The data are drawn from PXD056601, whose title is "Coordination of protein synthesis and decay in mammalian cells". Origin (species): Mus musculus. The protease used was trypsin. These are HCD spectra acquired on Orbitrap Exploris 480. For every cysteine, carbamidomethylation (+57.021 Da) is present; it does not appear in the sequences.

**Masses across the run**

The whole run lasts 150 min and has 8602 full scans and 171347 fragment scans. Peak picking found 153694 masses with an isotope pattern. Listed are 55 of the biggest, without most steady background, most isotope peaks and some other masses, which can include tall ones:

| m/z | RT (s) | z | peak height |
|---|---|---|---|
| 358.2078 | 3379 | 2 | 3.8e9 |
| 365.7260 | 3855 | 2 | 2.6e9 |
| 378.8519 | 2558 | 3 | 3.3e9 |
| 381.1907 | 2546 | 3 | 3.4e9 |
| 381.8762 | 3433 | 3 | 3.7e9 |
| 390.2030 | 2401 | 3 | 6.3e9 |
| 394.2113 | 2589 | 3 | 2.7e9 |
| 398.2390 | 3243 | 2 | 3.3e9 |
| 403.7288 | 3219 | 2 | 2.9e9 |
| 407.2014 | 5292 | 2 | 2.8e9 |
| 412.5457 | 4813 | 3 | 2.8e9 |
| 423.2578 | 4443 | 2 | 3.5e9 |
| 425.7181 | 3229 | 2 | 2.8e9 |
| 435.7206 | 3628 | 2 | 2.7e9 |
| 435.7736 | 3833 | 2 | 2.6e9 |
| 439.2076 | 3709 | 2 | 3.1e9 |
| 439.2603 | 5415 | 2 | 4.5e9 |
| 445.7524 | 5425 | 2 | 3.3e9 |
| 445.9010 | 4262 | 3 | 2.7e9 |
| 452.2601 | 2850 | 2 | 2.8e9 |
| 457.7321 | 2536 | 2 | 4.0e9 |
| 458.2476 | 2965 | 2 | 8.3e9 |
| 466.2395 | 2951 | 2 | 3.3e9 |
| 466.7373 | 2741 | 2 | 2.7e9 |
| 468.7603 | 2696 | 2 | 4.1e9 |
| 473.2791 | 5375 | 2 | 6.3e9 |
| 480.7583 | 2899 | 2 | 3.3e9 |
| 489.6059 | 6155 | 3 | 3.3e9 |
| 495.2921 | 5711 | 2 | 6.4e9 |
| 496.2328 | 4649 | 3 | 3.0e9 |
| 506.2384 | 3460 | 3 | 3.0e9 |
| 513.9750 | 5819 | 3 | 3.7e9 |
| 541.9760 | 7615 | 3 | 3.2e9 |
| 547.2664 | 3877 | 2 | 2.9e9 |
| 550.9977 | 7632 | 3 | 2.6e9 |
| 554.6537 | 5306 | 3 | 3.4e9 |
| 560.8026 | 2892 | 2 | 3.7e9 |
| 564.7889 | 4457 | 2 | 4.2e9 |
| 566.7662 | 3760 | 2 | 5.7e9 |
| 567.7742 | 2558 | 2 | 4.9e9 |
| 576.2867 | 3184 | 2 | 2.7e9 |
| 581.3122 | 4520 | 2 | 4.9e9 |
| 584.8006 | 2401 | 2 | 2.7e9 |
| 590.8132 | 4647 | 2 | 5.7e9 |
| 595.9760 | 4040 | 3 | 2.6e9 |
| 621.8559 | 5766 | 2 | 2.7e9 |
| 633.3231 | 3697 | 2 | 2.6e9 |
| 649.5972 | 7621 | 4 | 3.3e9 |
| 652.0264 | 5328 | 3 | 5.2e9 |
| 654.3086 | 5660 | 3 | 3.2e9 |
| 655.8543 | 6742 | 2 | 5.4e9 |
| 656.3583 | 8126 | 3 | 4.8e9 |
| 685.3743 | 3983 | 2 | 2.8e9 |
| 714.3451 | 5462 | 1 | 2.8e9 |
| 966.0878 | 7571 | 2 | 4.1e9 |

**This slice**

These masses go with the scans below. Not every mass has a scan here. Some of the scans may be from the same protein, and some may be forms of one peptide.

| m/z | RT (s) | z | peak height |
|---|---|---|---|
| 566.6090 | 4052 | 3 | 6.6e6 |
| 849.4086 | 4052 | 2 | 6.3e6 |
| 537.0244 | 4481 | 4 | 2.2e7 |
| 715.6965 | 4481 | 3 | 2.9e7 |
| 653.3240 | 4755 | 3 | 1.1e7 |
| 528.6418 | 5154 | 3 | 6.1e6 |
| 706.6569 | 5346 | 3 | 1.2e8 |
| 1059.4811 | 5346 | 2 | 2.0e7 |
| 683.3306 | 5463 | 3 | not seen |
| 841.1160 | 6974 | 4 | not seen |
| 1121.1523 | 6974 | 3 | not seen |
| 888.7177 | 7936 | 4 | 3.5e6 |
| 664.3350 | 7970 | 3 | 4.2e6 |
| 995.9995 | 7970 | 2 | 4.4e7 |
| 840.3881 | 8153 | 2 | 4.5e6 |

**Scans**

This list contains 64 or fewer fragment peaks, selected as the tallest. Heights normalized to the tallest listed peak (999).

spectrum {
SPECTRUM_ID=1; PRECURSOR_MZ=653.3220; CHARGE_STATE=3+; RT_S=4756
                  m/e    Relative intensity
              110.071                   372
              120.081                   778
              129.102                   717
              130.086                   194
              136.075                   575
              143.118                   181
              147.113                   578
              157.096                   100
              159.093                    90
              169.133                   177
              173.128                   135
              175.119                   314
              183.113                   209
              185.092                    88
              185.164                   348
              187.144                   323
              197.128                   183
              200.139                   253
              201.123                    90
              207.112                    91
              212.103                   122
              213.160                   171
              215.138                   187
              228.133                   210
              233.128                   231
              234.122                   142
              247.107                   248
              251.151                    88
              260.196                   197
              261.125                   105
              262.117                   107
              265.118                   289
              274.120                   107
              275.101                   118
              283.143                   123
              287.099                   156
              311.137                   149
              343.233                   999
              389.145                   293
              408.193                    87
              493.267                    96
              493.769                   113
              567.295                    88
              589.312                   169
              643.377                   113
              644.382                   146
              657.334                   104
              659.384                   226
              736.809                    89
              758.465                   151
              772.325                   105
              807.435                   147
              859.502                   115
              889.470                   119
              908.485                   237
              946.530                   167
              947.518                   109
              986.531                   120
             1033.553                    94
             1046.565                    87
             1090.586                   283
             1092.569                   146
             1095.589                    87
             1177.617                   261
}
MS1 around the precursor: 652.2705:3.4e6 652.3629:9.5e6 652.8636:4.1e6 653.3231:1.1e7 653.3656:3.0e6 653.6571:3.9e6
Putative peptide: EYNLNFSGSSTVQEVKR (prob. 0.99)
From: FAS-associated factor 1 (Faf1, P54731)
Peak identities:
175.12	y(1)
659.38	y(5)
859.50	y(7)
946.53	y(8)
1090.59	y(10)
1177.62	y(11)
589.31	y(11)²⁺
275.10	b(2)-H2O
389.15	b(3)-H2O
265.12	a(2)
120.08	imm F
136.08	imm Y

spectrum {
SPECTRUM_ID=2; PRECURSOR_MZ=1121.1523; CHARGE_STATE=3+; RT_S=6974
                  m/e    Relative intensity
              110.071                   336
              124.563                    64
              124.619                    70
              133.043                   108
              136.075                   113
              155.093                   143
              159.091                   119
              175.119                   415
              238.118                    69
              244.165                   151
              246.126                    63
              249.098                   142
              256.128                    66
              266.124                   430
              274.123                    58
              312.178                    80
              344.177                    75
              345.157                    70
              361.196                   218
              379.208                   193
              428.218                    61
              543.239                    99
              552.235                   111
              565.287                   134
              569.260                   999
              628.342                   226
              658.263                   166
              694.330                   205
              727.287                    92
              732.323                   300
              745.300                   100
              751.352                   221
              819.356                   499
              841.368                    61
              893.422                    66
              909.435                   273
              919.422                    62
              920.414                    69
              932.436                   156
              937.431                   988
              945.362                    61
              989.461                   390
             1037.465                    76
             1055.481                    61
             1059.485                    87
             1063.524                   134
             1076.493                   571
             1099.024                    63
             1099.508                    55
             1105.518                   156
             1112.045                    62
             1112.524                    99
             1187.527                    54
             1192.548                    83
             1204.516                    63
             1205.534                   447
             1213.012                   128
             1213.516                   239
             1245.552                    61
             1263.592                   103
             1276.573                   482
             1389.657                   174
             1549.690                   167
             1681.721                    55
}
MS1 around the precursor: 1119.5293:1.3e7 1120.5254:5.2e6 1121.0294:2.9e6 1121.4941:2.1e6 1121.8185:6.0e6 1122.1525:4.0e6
Putative peptide: HQLWEGWPASATDDSMCLAESGLSYPCHR (prob. 0.99)
From: FAS-associated factor 1 (Faf1, P54731)
Peak identities:
175.12	y(1)
312.18	y(2)
569.26	y(4)
732.32	y(5)
819.36	y(6)
932.44	y(7)
989.46	y(8)
1076.49	y(9)
1205.53	y(10)
1276.57	y(11)
1389.66	y(12)
1549.69	y(13)
1213.01	y(22)²⁺
266.12	b(2)
379.21	b(3)
565.29	b(4)
694.33	b(5)
751.35	b(6)
937.43	b(7)
1105.52	b(9)
1192.55	b(10)
1263.59	b(11)
1681.72	b(15)
841.37	b(15)²⁺
552.24	y(4)-NH3
1187.53	y(10)-H2O
249.10	b(2)-NH3
361.20	b(3)-H2O
919.42	b(7)-H2O
909.44	a(7)
238.12	int. PAS-H2O
246.13	int. CL-CO
256.13	int. PAS
274.12	int. CL
345.16	int. CLA
543.24	int. PASATD
110.07	imm H
133.04	imm C(cam)
136.08	imm Y
159.09	imm W
1213.52	y(22)²⁺+i

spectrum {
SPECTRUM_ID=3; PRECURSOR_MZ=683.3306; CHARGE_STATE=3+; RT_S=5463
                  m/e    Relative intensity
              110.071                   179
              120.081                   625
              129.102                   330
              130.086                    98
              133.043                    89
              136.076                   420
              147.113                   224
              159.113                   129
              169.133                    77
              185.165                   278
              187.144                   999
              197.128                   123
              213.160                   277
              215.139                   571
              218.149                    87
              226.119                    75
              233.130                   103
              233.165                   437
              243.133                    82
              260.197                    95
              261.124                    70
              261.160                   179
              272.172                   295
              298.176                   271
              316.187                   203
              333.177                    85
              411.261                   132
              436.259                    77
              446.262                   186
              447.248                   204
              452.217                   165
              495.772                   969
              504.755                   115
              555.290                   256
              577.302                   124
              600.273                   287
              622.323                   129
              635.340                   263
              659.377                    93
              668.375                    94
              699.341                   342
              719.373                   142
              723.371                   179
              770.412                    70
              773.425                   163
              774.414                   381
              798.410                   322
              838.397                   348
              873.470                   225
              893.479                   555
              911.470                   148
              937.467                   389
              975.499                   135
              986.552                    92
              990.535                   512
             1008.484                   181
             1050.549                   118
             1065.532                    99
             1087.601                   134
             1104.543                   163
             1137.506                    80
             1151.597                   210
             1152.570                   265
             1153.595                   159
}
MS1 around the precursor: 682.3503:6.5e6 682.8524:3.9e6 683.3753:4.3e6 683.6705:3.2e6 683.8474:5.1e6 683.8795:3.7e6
Putative peptide: DRNVDVVLEDSCTVGEIK (prob. 0.90)
From: FAS-associated factor 1 (Faf1, P54731)
Peak identities:
147.11	y(1)
260.20	y(2)
446.26	y(4)
1137.51	y(10)
600.27	b(5)
699.34	b(6)
798.41	b(7)
129.10	y(1)-H2O
130.09	y(1)-NH3
893.48	b(8)-H2O
447.25	b(8)-H2O²⁺
770.41	a(7)
133.04	imm C(cam)
Another precursor seems to contribute: TLTIVDTGIGM(ox)TK (2+, m/z 683.37): b(2) 215.14, b(3) 316.19, y(4) 452.22, y(6) 622.32, y(7) 723.37, y(8) 838.40, y(9) 937.47, y(10) 1050.55, y(11) 1151.60

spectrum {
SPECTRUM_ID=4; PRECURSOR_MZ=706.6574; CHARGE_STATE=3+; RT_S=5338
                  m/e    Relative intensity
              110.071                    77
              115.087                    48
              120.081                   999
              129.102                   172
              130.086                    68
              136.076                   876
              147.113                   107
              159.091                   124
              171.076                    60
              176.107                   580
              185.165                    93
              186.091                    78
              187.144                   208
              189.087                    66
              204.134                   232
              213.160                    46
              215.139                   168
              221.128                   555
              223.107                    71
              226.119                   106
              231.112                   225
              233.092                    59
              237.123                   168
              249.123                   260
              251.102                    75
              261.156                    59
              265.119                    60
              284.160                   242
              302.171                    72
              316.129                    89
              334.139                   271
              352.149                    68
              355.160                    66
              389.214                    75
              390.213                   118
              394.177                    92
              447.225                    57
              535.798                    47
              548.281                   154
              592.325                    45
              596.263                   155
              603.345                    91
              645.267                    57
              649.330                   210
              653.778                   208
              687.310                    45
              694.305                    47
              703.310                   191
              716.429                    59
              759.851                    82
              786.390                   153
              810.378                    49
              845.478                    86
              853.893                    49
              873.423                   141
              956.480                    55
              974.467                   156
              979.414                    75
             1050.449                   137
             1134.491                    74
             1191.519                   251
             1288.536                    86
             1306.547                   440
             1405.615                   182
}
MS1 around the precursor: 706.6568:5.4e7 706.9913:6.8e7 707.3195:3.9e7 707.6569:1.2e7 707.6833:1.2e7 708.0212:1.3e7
Putative peptide: FTYSTLVDGCTSHTGTWGK (prob. 0.99)
From: Collagen alpha-1(I) chain (Col1a1, P11087)
Peak identities:
147.11	y(1)
204.13	y(2)
390.21	y(3)
548.28	y(5)
649.33	y(6)
786.39	y(7)
873.42	y(8)
974.47	y(9)
1134.49	y(10)
1191.52	y(11)
596.26	y(11)²⁺
1306.55	y(12)
653.78	y(12)²⁺
1405.62	y(13)
703.31	y(13)²⁺
759.85	y(14)²⁺
810.38	y(15)²⁺
853.89	y(16)²⁺
249.12	b(2)
129.10	y(1)-H2O
130.09	y(1)-NH3
1288.54	y(12)-H2O
645.27	y(12)-NH3²⁺
694.31	y(13)-H2O²⁺
231.11	b(2)-H2O
394.18	b(3)-H2O
221.13	a(2)
171.08	int. ST-H2O
185.17	int. LV-CO
187.14	int. TL-CO
189.09	int. ST
213.16	int. LV
215.14	int. TL
223.11	int. YS-CO
233.09	int. YS-H2O
237.12	int. TY-CO
251.10	int. YS
265.12	int. TY
284.16	int. STL-H2O
302.17	int. STL
334.14	int. TYS-H2O
352.15	int. TYS
110.07	imm H
120.08	imm F
136.08	imm Y
159.09	imm W

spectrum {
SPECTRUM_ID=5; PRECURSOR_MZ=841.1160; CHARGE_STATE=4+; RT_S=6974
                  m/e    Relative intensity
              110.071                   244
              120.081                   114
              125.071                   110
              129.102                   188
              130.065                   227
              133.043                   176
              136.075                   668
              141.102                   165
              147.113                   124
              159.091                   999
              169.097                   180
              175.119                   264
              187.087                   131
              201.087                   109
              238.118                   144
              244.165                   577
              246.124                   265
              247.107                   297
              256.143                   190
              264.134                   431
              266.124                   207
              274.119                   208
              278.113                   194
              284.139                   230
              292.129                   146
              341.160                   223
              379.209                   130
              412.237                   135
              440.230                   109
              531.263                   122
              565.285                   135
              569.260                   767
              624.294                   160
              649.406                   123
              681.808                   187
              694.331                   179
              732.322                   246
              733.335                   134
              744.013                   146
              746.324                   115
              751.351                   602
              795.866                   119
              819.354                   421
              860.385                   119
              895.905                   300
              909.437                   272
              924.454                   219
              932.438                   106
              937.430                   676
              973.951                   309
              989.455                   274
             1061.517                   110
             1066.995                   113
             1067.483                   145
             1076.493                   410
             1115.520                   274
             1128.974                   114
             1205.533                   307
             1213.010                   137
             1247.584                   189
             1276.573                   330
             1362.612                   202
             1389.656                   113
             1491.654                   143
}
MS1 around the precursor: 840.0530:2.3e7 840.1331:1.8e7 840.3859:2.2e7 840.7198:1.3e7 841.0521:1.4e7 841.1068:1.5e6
The same neutral mass as scan 2, at another charge and at about the same time. The peaks in common include that scan's y(6), y(7), y(8), y(9), y(10), y(11), y(12) and y(22)²⁺.
Putative peptide: HQLWEGWPASATDDSMCLAESGLSYPCHR (prob. 0.99)
From: FAS-associated factor 1 (Faf1, P54731)
Peak identities:
175.12	y(1)
569.26	y(4)
732.32	y(5)
819.35	y(6)
932.44	y(7)
989.46	y(8)
1076.49	y(9)
1205.53	y(10)
1276.57	y(11)
1389.66	y(12)
1128.97	y(20)²⁺
1213.01	y(22)²⁺
266.12	b(2)
379.21	b(3)
565.29	b(4)
694.33	b(5)
751.35	b(6)
937.43	b(7)
733.34	b(6)-H2O
909.44	a(7)
141.10	int. PA-CO
169.10	int. PA
201.09	int. AE
256.14	int. WP-CO
284.14	int. WP
341.16	int. GWP
110.07	imm H
133.04	imm C(cam)
136.08	imm Y
159.09	imm W

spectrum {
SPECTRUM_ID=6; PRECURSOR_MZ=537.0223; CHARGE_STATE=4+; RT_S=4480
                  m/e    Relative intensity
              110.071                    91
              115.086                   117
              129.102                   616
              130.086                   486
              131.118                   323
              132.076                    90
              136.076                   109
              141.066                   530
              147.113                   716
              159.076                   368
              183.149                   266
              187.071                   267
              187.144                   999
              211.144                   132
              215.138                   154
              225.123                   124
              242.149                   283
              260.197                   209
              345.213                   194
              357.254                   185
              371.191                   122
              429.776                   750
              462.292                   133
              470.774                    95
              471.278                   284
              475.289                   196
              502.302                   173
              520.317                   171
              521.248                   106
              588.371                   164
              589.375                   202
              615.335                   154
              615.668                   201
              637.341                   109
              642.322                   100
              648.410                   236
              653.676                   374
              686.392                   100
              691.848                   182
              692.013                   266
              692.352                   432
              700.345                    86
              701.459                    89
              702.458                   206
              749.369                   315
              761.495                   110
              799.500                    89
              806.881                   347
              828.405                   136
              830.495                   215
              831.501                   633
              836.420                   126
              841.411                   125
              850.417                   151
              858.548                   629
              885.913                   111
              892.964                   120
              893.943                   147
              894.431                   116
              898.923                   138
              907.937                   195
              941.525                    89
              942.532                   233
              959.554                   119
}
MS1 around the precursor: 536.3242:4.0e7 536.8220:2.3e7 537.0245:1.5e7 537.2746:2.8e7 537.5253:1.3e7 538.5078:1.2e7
Putative peptide: ADDANVVRDRDLEVDTTLK (prob. 0.90)
From: Collagen alpha-1(I) chain (Col1a1, P11087)
Peak identities:
147.11	y(1)
260.20	y(2)
462.29	y(4)
615.34	y(16)³⁺
653.68	y(17)³⁺
692.01	y(18)³⁺
187.07	b(2)
841.41	b(8)
129.10	y(1)-H2O
130.09	y(1)-NH3
159.08	a(2)
615.67	y(16)³⁺+i
692.35	y(18)³⁺+i
Another precursor seems to contribute: TIPIKYPLK (2+, m/z 536.84): b(2) 215.14, y(4) 520.32, y(5) 648.41, y(6) 761.50, y(7) 858.55

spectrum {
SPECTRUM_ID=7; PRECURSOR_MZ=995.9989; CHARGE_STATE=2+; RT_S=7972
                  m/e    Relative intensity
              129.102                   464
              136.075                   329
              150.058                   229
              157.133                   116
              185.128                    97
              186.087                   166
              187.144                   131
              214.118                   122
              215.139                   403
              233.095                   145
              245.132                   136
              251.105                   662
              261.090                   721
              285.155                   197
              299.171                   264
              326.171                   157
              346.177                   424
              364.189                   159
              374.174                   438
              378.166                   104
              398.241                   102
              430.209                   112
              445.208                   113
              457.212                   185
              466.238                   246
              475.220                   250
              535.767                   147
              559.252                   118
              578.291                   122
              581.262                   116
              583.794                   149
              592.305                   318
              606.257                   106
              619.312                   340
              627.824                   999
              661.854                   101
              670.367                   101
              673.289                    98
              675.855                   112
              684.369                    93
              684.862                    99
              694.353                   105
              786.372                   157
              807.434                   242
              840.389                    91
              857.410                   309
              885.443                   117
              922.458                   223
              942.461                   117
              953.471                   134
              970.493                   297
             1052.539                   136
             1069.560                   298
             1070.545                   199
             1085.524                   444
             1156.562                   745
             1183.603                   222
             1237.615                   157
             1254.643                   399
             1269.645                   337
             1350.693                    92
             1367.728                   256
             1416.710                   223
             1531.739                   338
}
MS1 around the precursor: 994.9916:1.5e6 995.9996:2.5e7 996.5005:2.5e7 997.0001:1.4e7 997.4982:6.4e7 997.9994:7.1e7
Putative peptide: ALKNNSNDIVNAIMELTM (prob. 0.99)
From: Nascent polypeptide-associated complex subunit alpha (Naca, Q60817)
Peak identities:
150.06	y(1)
251.11	y(2)
364.19	y(3)
185.13	b(2)
857.41	b(8)
970.49	b(9)
1069.56	b(10)
1183.60	b(11)
592.31	b(11)²⁺
1254.64	b(12)
627.82	b(12)²⁺
1367.73	b(13)
684.37	b(13)²⁺
233.10	y(2)-H2O
346.18	y(3)-H2O
475.22	y(4)-H2O
606.26	y(5)-H2O
840.39	b(8)-NH3
953.47	b(9)-NH3
1052.54	b(10)-NH3
583.79	b(11)-NH3²⁺
1237.62	b(12)-NH3
619.31	b(12)-NH3²⁺
1350.69	b(13)-NH3
675.86	b(13)-NH3²⁺
157.13	a(2)
186.09	int. NA
187.14	int. LT-CO
214.12	int. VN
215.14	int. LT
245.13	int. IM
261.09	int. ME
285.16	int. VNA
299.17	int. NAI
374.17	int. IME
398.24	int. IVNA
430.21	int. NAIM
445.21	int. AIME

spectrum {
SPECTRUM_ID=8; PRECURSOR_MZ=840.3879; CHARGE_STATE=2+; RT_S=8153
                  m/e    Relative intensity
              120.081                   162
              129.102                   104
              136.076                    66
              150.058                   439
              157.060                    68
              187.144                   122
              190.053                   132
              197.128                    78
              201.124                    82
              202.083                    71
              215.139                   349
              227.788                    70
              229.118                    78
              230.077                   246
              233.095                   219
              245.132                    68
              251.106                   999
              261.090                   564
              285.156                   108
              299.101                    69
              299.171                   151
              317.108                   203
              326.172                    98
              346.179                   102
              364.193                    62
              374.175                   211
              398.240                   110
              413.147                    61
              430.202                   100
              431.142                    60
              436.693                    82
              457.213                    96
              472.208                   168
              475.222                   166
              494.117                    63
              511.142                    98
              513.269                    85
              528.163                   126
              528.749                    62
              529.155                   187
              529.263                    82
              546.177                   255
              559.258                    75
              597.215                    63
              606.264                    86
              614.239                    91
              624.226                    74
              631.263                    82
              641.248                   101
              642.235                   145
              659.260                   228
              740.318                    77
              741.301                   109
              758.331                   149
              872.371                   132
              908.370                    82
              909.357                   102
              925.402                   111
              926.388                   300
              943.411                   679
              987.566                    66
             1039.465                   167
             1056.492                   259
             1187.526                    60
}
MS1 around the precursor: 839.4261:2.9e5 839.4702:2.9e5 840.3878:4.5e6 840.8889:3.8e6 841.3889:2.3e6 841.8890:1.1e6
Compared with scan 7, this peptide measures about 311.22 Da lighter. Recurring here: that scan's y(1), y(2) and y(3). Shifted by that mass: scan 7's b(8) to 546.18 (b(5) here), b(9) to 659.26 (b(6) here), b(10) to 758.33 (b(7) here), b(11) to 872.37 (b(8) here), b(12) to 943.41 (b(9) here).
Putative peptide: NN(deam)SNDIVNAIMELTM (prob. 0.70); else N(deam)NSNDIVNAIMELTM (prob. 0.25)
The peaks do not settle the modification site.
From: Nascent polypeptide-associated complex subunit alpha (Naca, Q60817)
Peak identities, taking the likeliest candidate:
150.06	y(1)
251.11	y(2)
364.19	y(3)
230.08	b(2)
317.11	b(3)
546.18	b(5)
659.26	b(6)
758.33	b(7)
872.37	b(8)
943.41	b(9)
1056.49	b(10)
1187.53	b(11)
233.10	y(2)-H2O
346.18	y(3)-H2O
475.22	y(4)-H2O
606.26	y(5)-H2O
299.10	b(3)-H2O
528.16	b(5)-H2O
529.16	b(5)-NH3
641.25	b(6)-H2O
642.24	b(6)-NH3
740.32	b(7)-H2O
741.30	b(7)-NH3
925.40	b(9)-H2O
926.39	b(9)-NH3
1039.47	b(10)-NH3
202.08	a(2)
631.26	a(6)
187.14	int. LT-CO
197.13	int. LT-H2O
201.12	int. DI-CO
215.14	int. LT
229.12	int. DI
245.13	int. IM
261.09	int. ME
285.16	int. VNA
299.17	int. NAI
374.18	int. IME
398.24	int. IVNA

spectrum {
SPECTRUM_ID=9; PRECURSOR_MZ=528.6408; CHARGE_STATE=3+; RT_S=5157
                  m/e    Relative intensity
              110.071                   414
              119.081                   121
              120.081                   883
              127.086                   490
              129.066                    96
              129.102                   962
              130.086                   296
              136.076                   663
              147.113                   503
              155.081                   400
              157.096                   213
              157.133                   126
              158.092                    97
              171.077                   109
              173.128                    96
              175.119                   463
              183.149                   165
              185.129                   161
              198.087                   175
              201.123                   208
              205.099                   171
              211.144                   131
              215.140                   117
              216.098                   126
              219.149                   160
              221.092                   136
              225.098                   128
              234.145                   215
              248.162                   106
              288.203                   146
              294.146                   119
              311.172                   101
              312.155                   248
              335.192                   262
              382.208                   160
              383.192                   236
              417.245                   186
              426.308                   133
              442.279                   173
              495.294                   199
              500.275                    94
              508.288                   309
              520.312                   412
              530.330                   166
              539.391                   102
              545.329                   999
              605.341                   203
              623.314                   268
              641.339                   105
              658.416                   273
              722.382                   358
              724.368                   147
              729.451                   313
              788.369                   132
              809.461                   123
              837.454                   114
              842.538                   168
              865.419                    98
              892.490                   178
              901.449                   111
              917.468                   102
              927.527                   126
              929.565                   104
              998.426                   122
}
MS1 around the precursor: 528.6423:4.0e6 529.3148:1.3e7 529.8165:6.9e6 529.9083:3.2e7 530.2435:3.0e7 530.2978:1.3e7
Putative peptide: KALLLQGSNEIELR (prob. 0.90)
From: Collagen alpha-1(I) chain (Col1a1, P11087)
Peak identities:
175.12	y(1)
288.20	y(2)
417.25	y(3)
530.33	y(4)
917.47	y(8)
426.31	b(4)
539.39	b(5)
158.09	y(1)-NH3
Another precursor seems to contribute: QSLALPLSTK (2+, m/z 529.32): y(1) 147.11, b(2) 216.10, y(2) 248.16, y(3) 335.19, y(5) 545.33, y(6) 658.42, y(7) 729.45, y(8) 842.54, y(9) 929.57

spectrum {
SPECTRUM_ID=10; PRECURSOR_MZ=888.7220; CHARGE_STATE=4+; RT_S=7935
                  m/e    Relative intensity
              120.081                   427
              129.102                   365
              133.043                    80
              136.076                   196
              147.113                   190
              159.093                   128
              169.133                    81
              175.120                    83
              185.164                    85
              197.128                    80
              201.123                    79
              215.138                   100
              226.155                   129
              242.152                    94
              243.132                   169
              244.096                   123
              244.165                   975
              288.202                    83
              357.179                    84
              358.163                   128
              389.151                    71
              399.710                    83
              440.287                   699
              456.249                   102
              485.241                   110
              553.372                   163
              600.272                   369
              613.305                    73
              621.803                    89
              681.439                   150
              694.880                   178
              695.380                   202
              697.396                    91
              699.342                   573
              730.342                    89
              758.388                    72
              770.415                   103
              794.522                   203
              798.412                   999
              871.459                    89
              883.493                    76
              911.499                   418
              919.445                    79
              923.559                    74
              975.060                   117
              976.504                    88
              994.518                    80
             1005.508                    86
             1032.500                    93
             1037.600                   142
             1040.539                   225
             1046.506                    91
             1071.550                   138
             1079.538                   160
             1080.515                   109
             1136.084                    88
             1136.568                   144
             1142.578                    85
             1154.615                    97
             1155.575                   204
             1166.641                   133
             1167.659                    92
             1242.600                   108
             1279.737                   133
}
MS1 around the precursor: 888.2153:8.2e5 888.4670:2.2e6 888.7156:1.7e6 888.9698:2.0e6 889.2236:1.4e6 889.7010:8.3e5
Putative peptide: DRNVDVVLEDSCTVGEIKQILENELQIPVPK isolated at M+2 (prob. 0.95)
From: FAS-associated factor 1 (Faf1, P54731)
Peak identities:
147.11	y(1)
244.17	y(2)
440.29	y(4)
553.37	y(5)
681.44	y(6)
794.52	y(7)
923.56	y(8)
1037.60	y(9)
1166.64	y(10)
1279.74	y(11)
1154.62	y(20)²⁺
485.24	b(4)
600.27	b(5)
699.34	b(6)
798.41	b(7)
399.71	b(7)²⁺
911.50	b(8)
456.25	b(8)²⁺
1040.54	b(9)
1155.58	b(10)
1242.60	b(11)
621.80	b(11)²⁺
1079.54	b(19)²⁺
1136.08	b(20)²⁺
919.45	b(24)³⁺
129.10	y(1)-H2O
226.16	y(2)-H2O
770.42	a(7)
169.13	int. PV-CO
197.13	int. PV
201.12	int. TV
215.14	int. LE-CO
242.15	int. QI
243.13	int. LE
357.18	int. LEN
358.16	int. LED
133.04	imm C(cam)

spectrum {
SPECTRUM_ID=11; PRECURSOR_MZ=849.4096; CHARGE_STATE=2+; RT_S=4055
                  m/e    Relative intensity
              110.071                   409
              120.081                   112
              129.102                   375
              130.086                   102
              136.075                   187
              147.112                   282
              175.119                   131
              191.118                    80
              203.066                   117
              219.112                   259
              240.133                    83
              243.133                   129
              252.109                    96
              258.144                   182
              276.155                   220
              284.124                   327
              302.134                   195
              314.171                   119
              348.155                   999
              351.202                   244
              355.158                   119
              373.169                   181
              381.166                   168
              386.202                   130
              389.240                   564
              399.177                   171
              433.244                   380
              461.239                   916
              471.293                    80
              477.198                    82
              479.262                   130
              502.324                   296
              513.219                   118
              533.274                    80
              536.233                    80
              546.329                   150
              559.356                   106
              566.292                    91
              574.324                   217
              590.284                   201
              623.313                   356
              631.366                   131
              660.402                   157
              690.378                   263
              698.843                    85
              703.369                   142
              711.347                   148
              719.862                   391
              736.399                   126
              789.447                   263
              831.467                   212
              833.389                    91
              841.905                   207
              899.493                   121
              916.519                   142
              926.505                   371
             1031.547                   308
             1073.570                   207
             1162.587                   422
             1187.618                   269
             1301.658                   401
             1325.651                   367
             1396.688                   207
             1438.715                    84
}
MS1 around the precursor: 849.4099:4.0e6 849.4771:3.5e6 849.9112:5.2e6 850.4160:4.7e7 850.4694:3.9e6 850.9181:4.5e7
Putative peptide: N(deam)SVAYMDQQTGNLKK (prob. 0.98)
From: Collagen alpha-1(I) chain (Col1a1, P11087)
Peak identities:
147.11	y(1)
559.36	y(5)
660.40	y(6)
916.52	y(8)
1031.55	y(9)
1162.59	y(10)
1325.65	y(11)
1396.69	y(12)
698.84	y(12)²⁺
203.07	b(2)
302.13	b(3)
373.17	b(4)
536.23	b(5)
129.10	y(1)-H2O
130.09	y(1)-NH3
899.49	y(8)-NH3
284.12	b(3)-H2O
355.16	b(4)-H2O
240.13	int. SVA-H2O
258.14	int. SVA
386.20	int. TGNL
136.08	imm Y

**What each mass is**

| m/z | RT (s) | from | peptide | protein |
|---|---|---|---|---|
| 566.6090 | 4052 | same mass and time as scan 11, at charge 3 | N(deam)SVAYMDQQTGNLKK | Col1a1 |
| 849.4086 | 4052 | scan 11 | N(deam)SVAYMDQQTGNLKK | Col1a1 |
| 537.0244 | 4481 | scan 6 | ADDANVVRDRDLEVDTTLK | Col1a1 |
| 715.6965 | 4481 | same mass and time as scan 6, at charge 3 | ADDANVVRDRDLEVDTTLK | Col1a1 |
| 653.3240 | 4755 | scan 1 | EYNLNFSGSSTVQEVKR | Faf1 |
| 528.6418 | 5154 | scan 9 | KALLLQGSNEIELR | Col1a1 |
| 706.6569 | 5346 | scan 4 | FTYSTLVDGCTSHTGTWGK | Col1a1 |
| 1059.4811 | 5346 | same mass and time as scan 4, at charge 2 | FTYSTLVDGCTSHTGTWGK | Col1a1 |
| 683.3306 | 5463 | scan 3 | DRNVDVVLEDSCTVGEIK | Faf1 |
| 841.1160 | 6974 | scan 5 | HQLWEGWPASATDDSMCLAESGLSYPCHR | Faf1 |
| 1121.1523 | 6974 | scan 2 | HQLWEGWPASATDDSMCLAESGLSYPCHR | Faf1 |
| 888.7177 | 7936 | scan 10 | DRNVDVVLEDSCTVGEIKQILENELQIPVPK isolated at M+2 | Faf1 |
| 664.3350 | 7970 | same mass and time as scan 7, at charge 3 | ALKNNSNDIVNAIMELTM | Naca |
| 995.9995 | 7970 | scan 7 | ALKNNSNDIVNAIMELTM | Naca |
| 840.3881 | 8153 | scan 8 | NN(deam)SNDIVNAIMELTM (site uncertain) | Naca |

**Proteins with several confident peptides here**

- Scans 1, 2, 3, 5 and 10: 4 peptides of FAS-associated factor 1 (Faf1, P54731). These scans cover residues 108-138, 205-221 and 233-261 of its 649 residues.
- Scans 4, 6, 9 and 11: 4 peptides of Collagen alpha-1(I) chain (Col1a1, P11087). These scans cover residues 1207-1225, 1361-1388 and 1395-1413 of its 1453 residues.
- Scans 7 and 8: 2 peptides of Nascent polypeptide-associated complex subunit alpha (Naca, Q60817). These scans cover residues 198-215 of its 215 residues.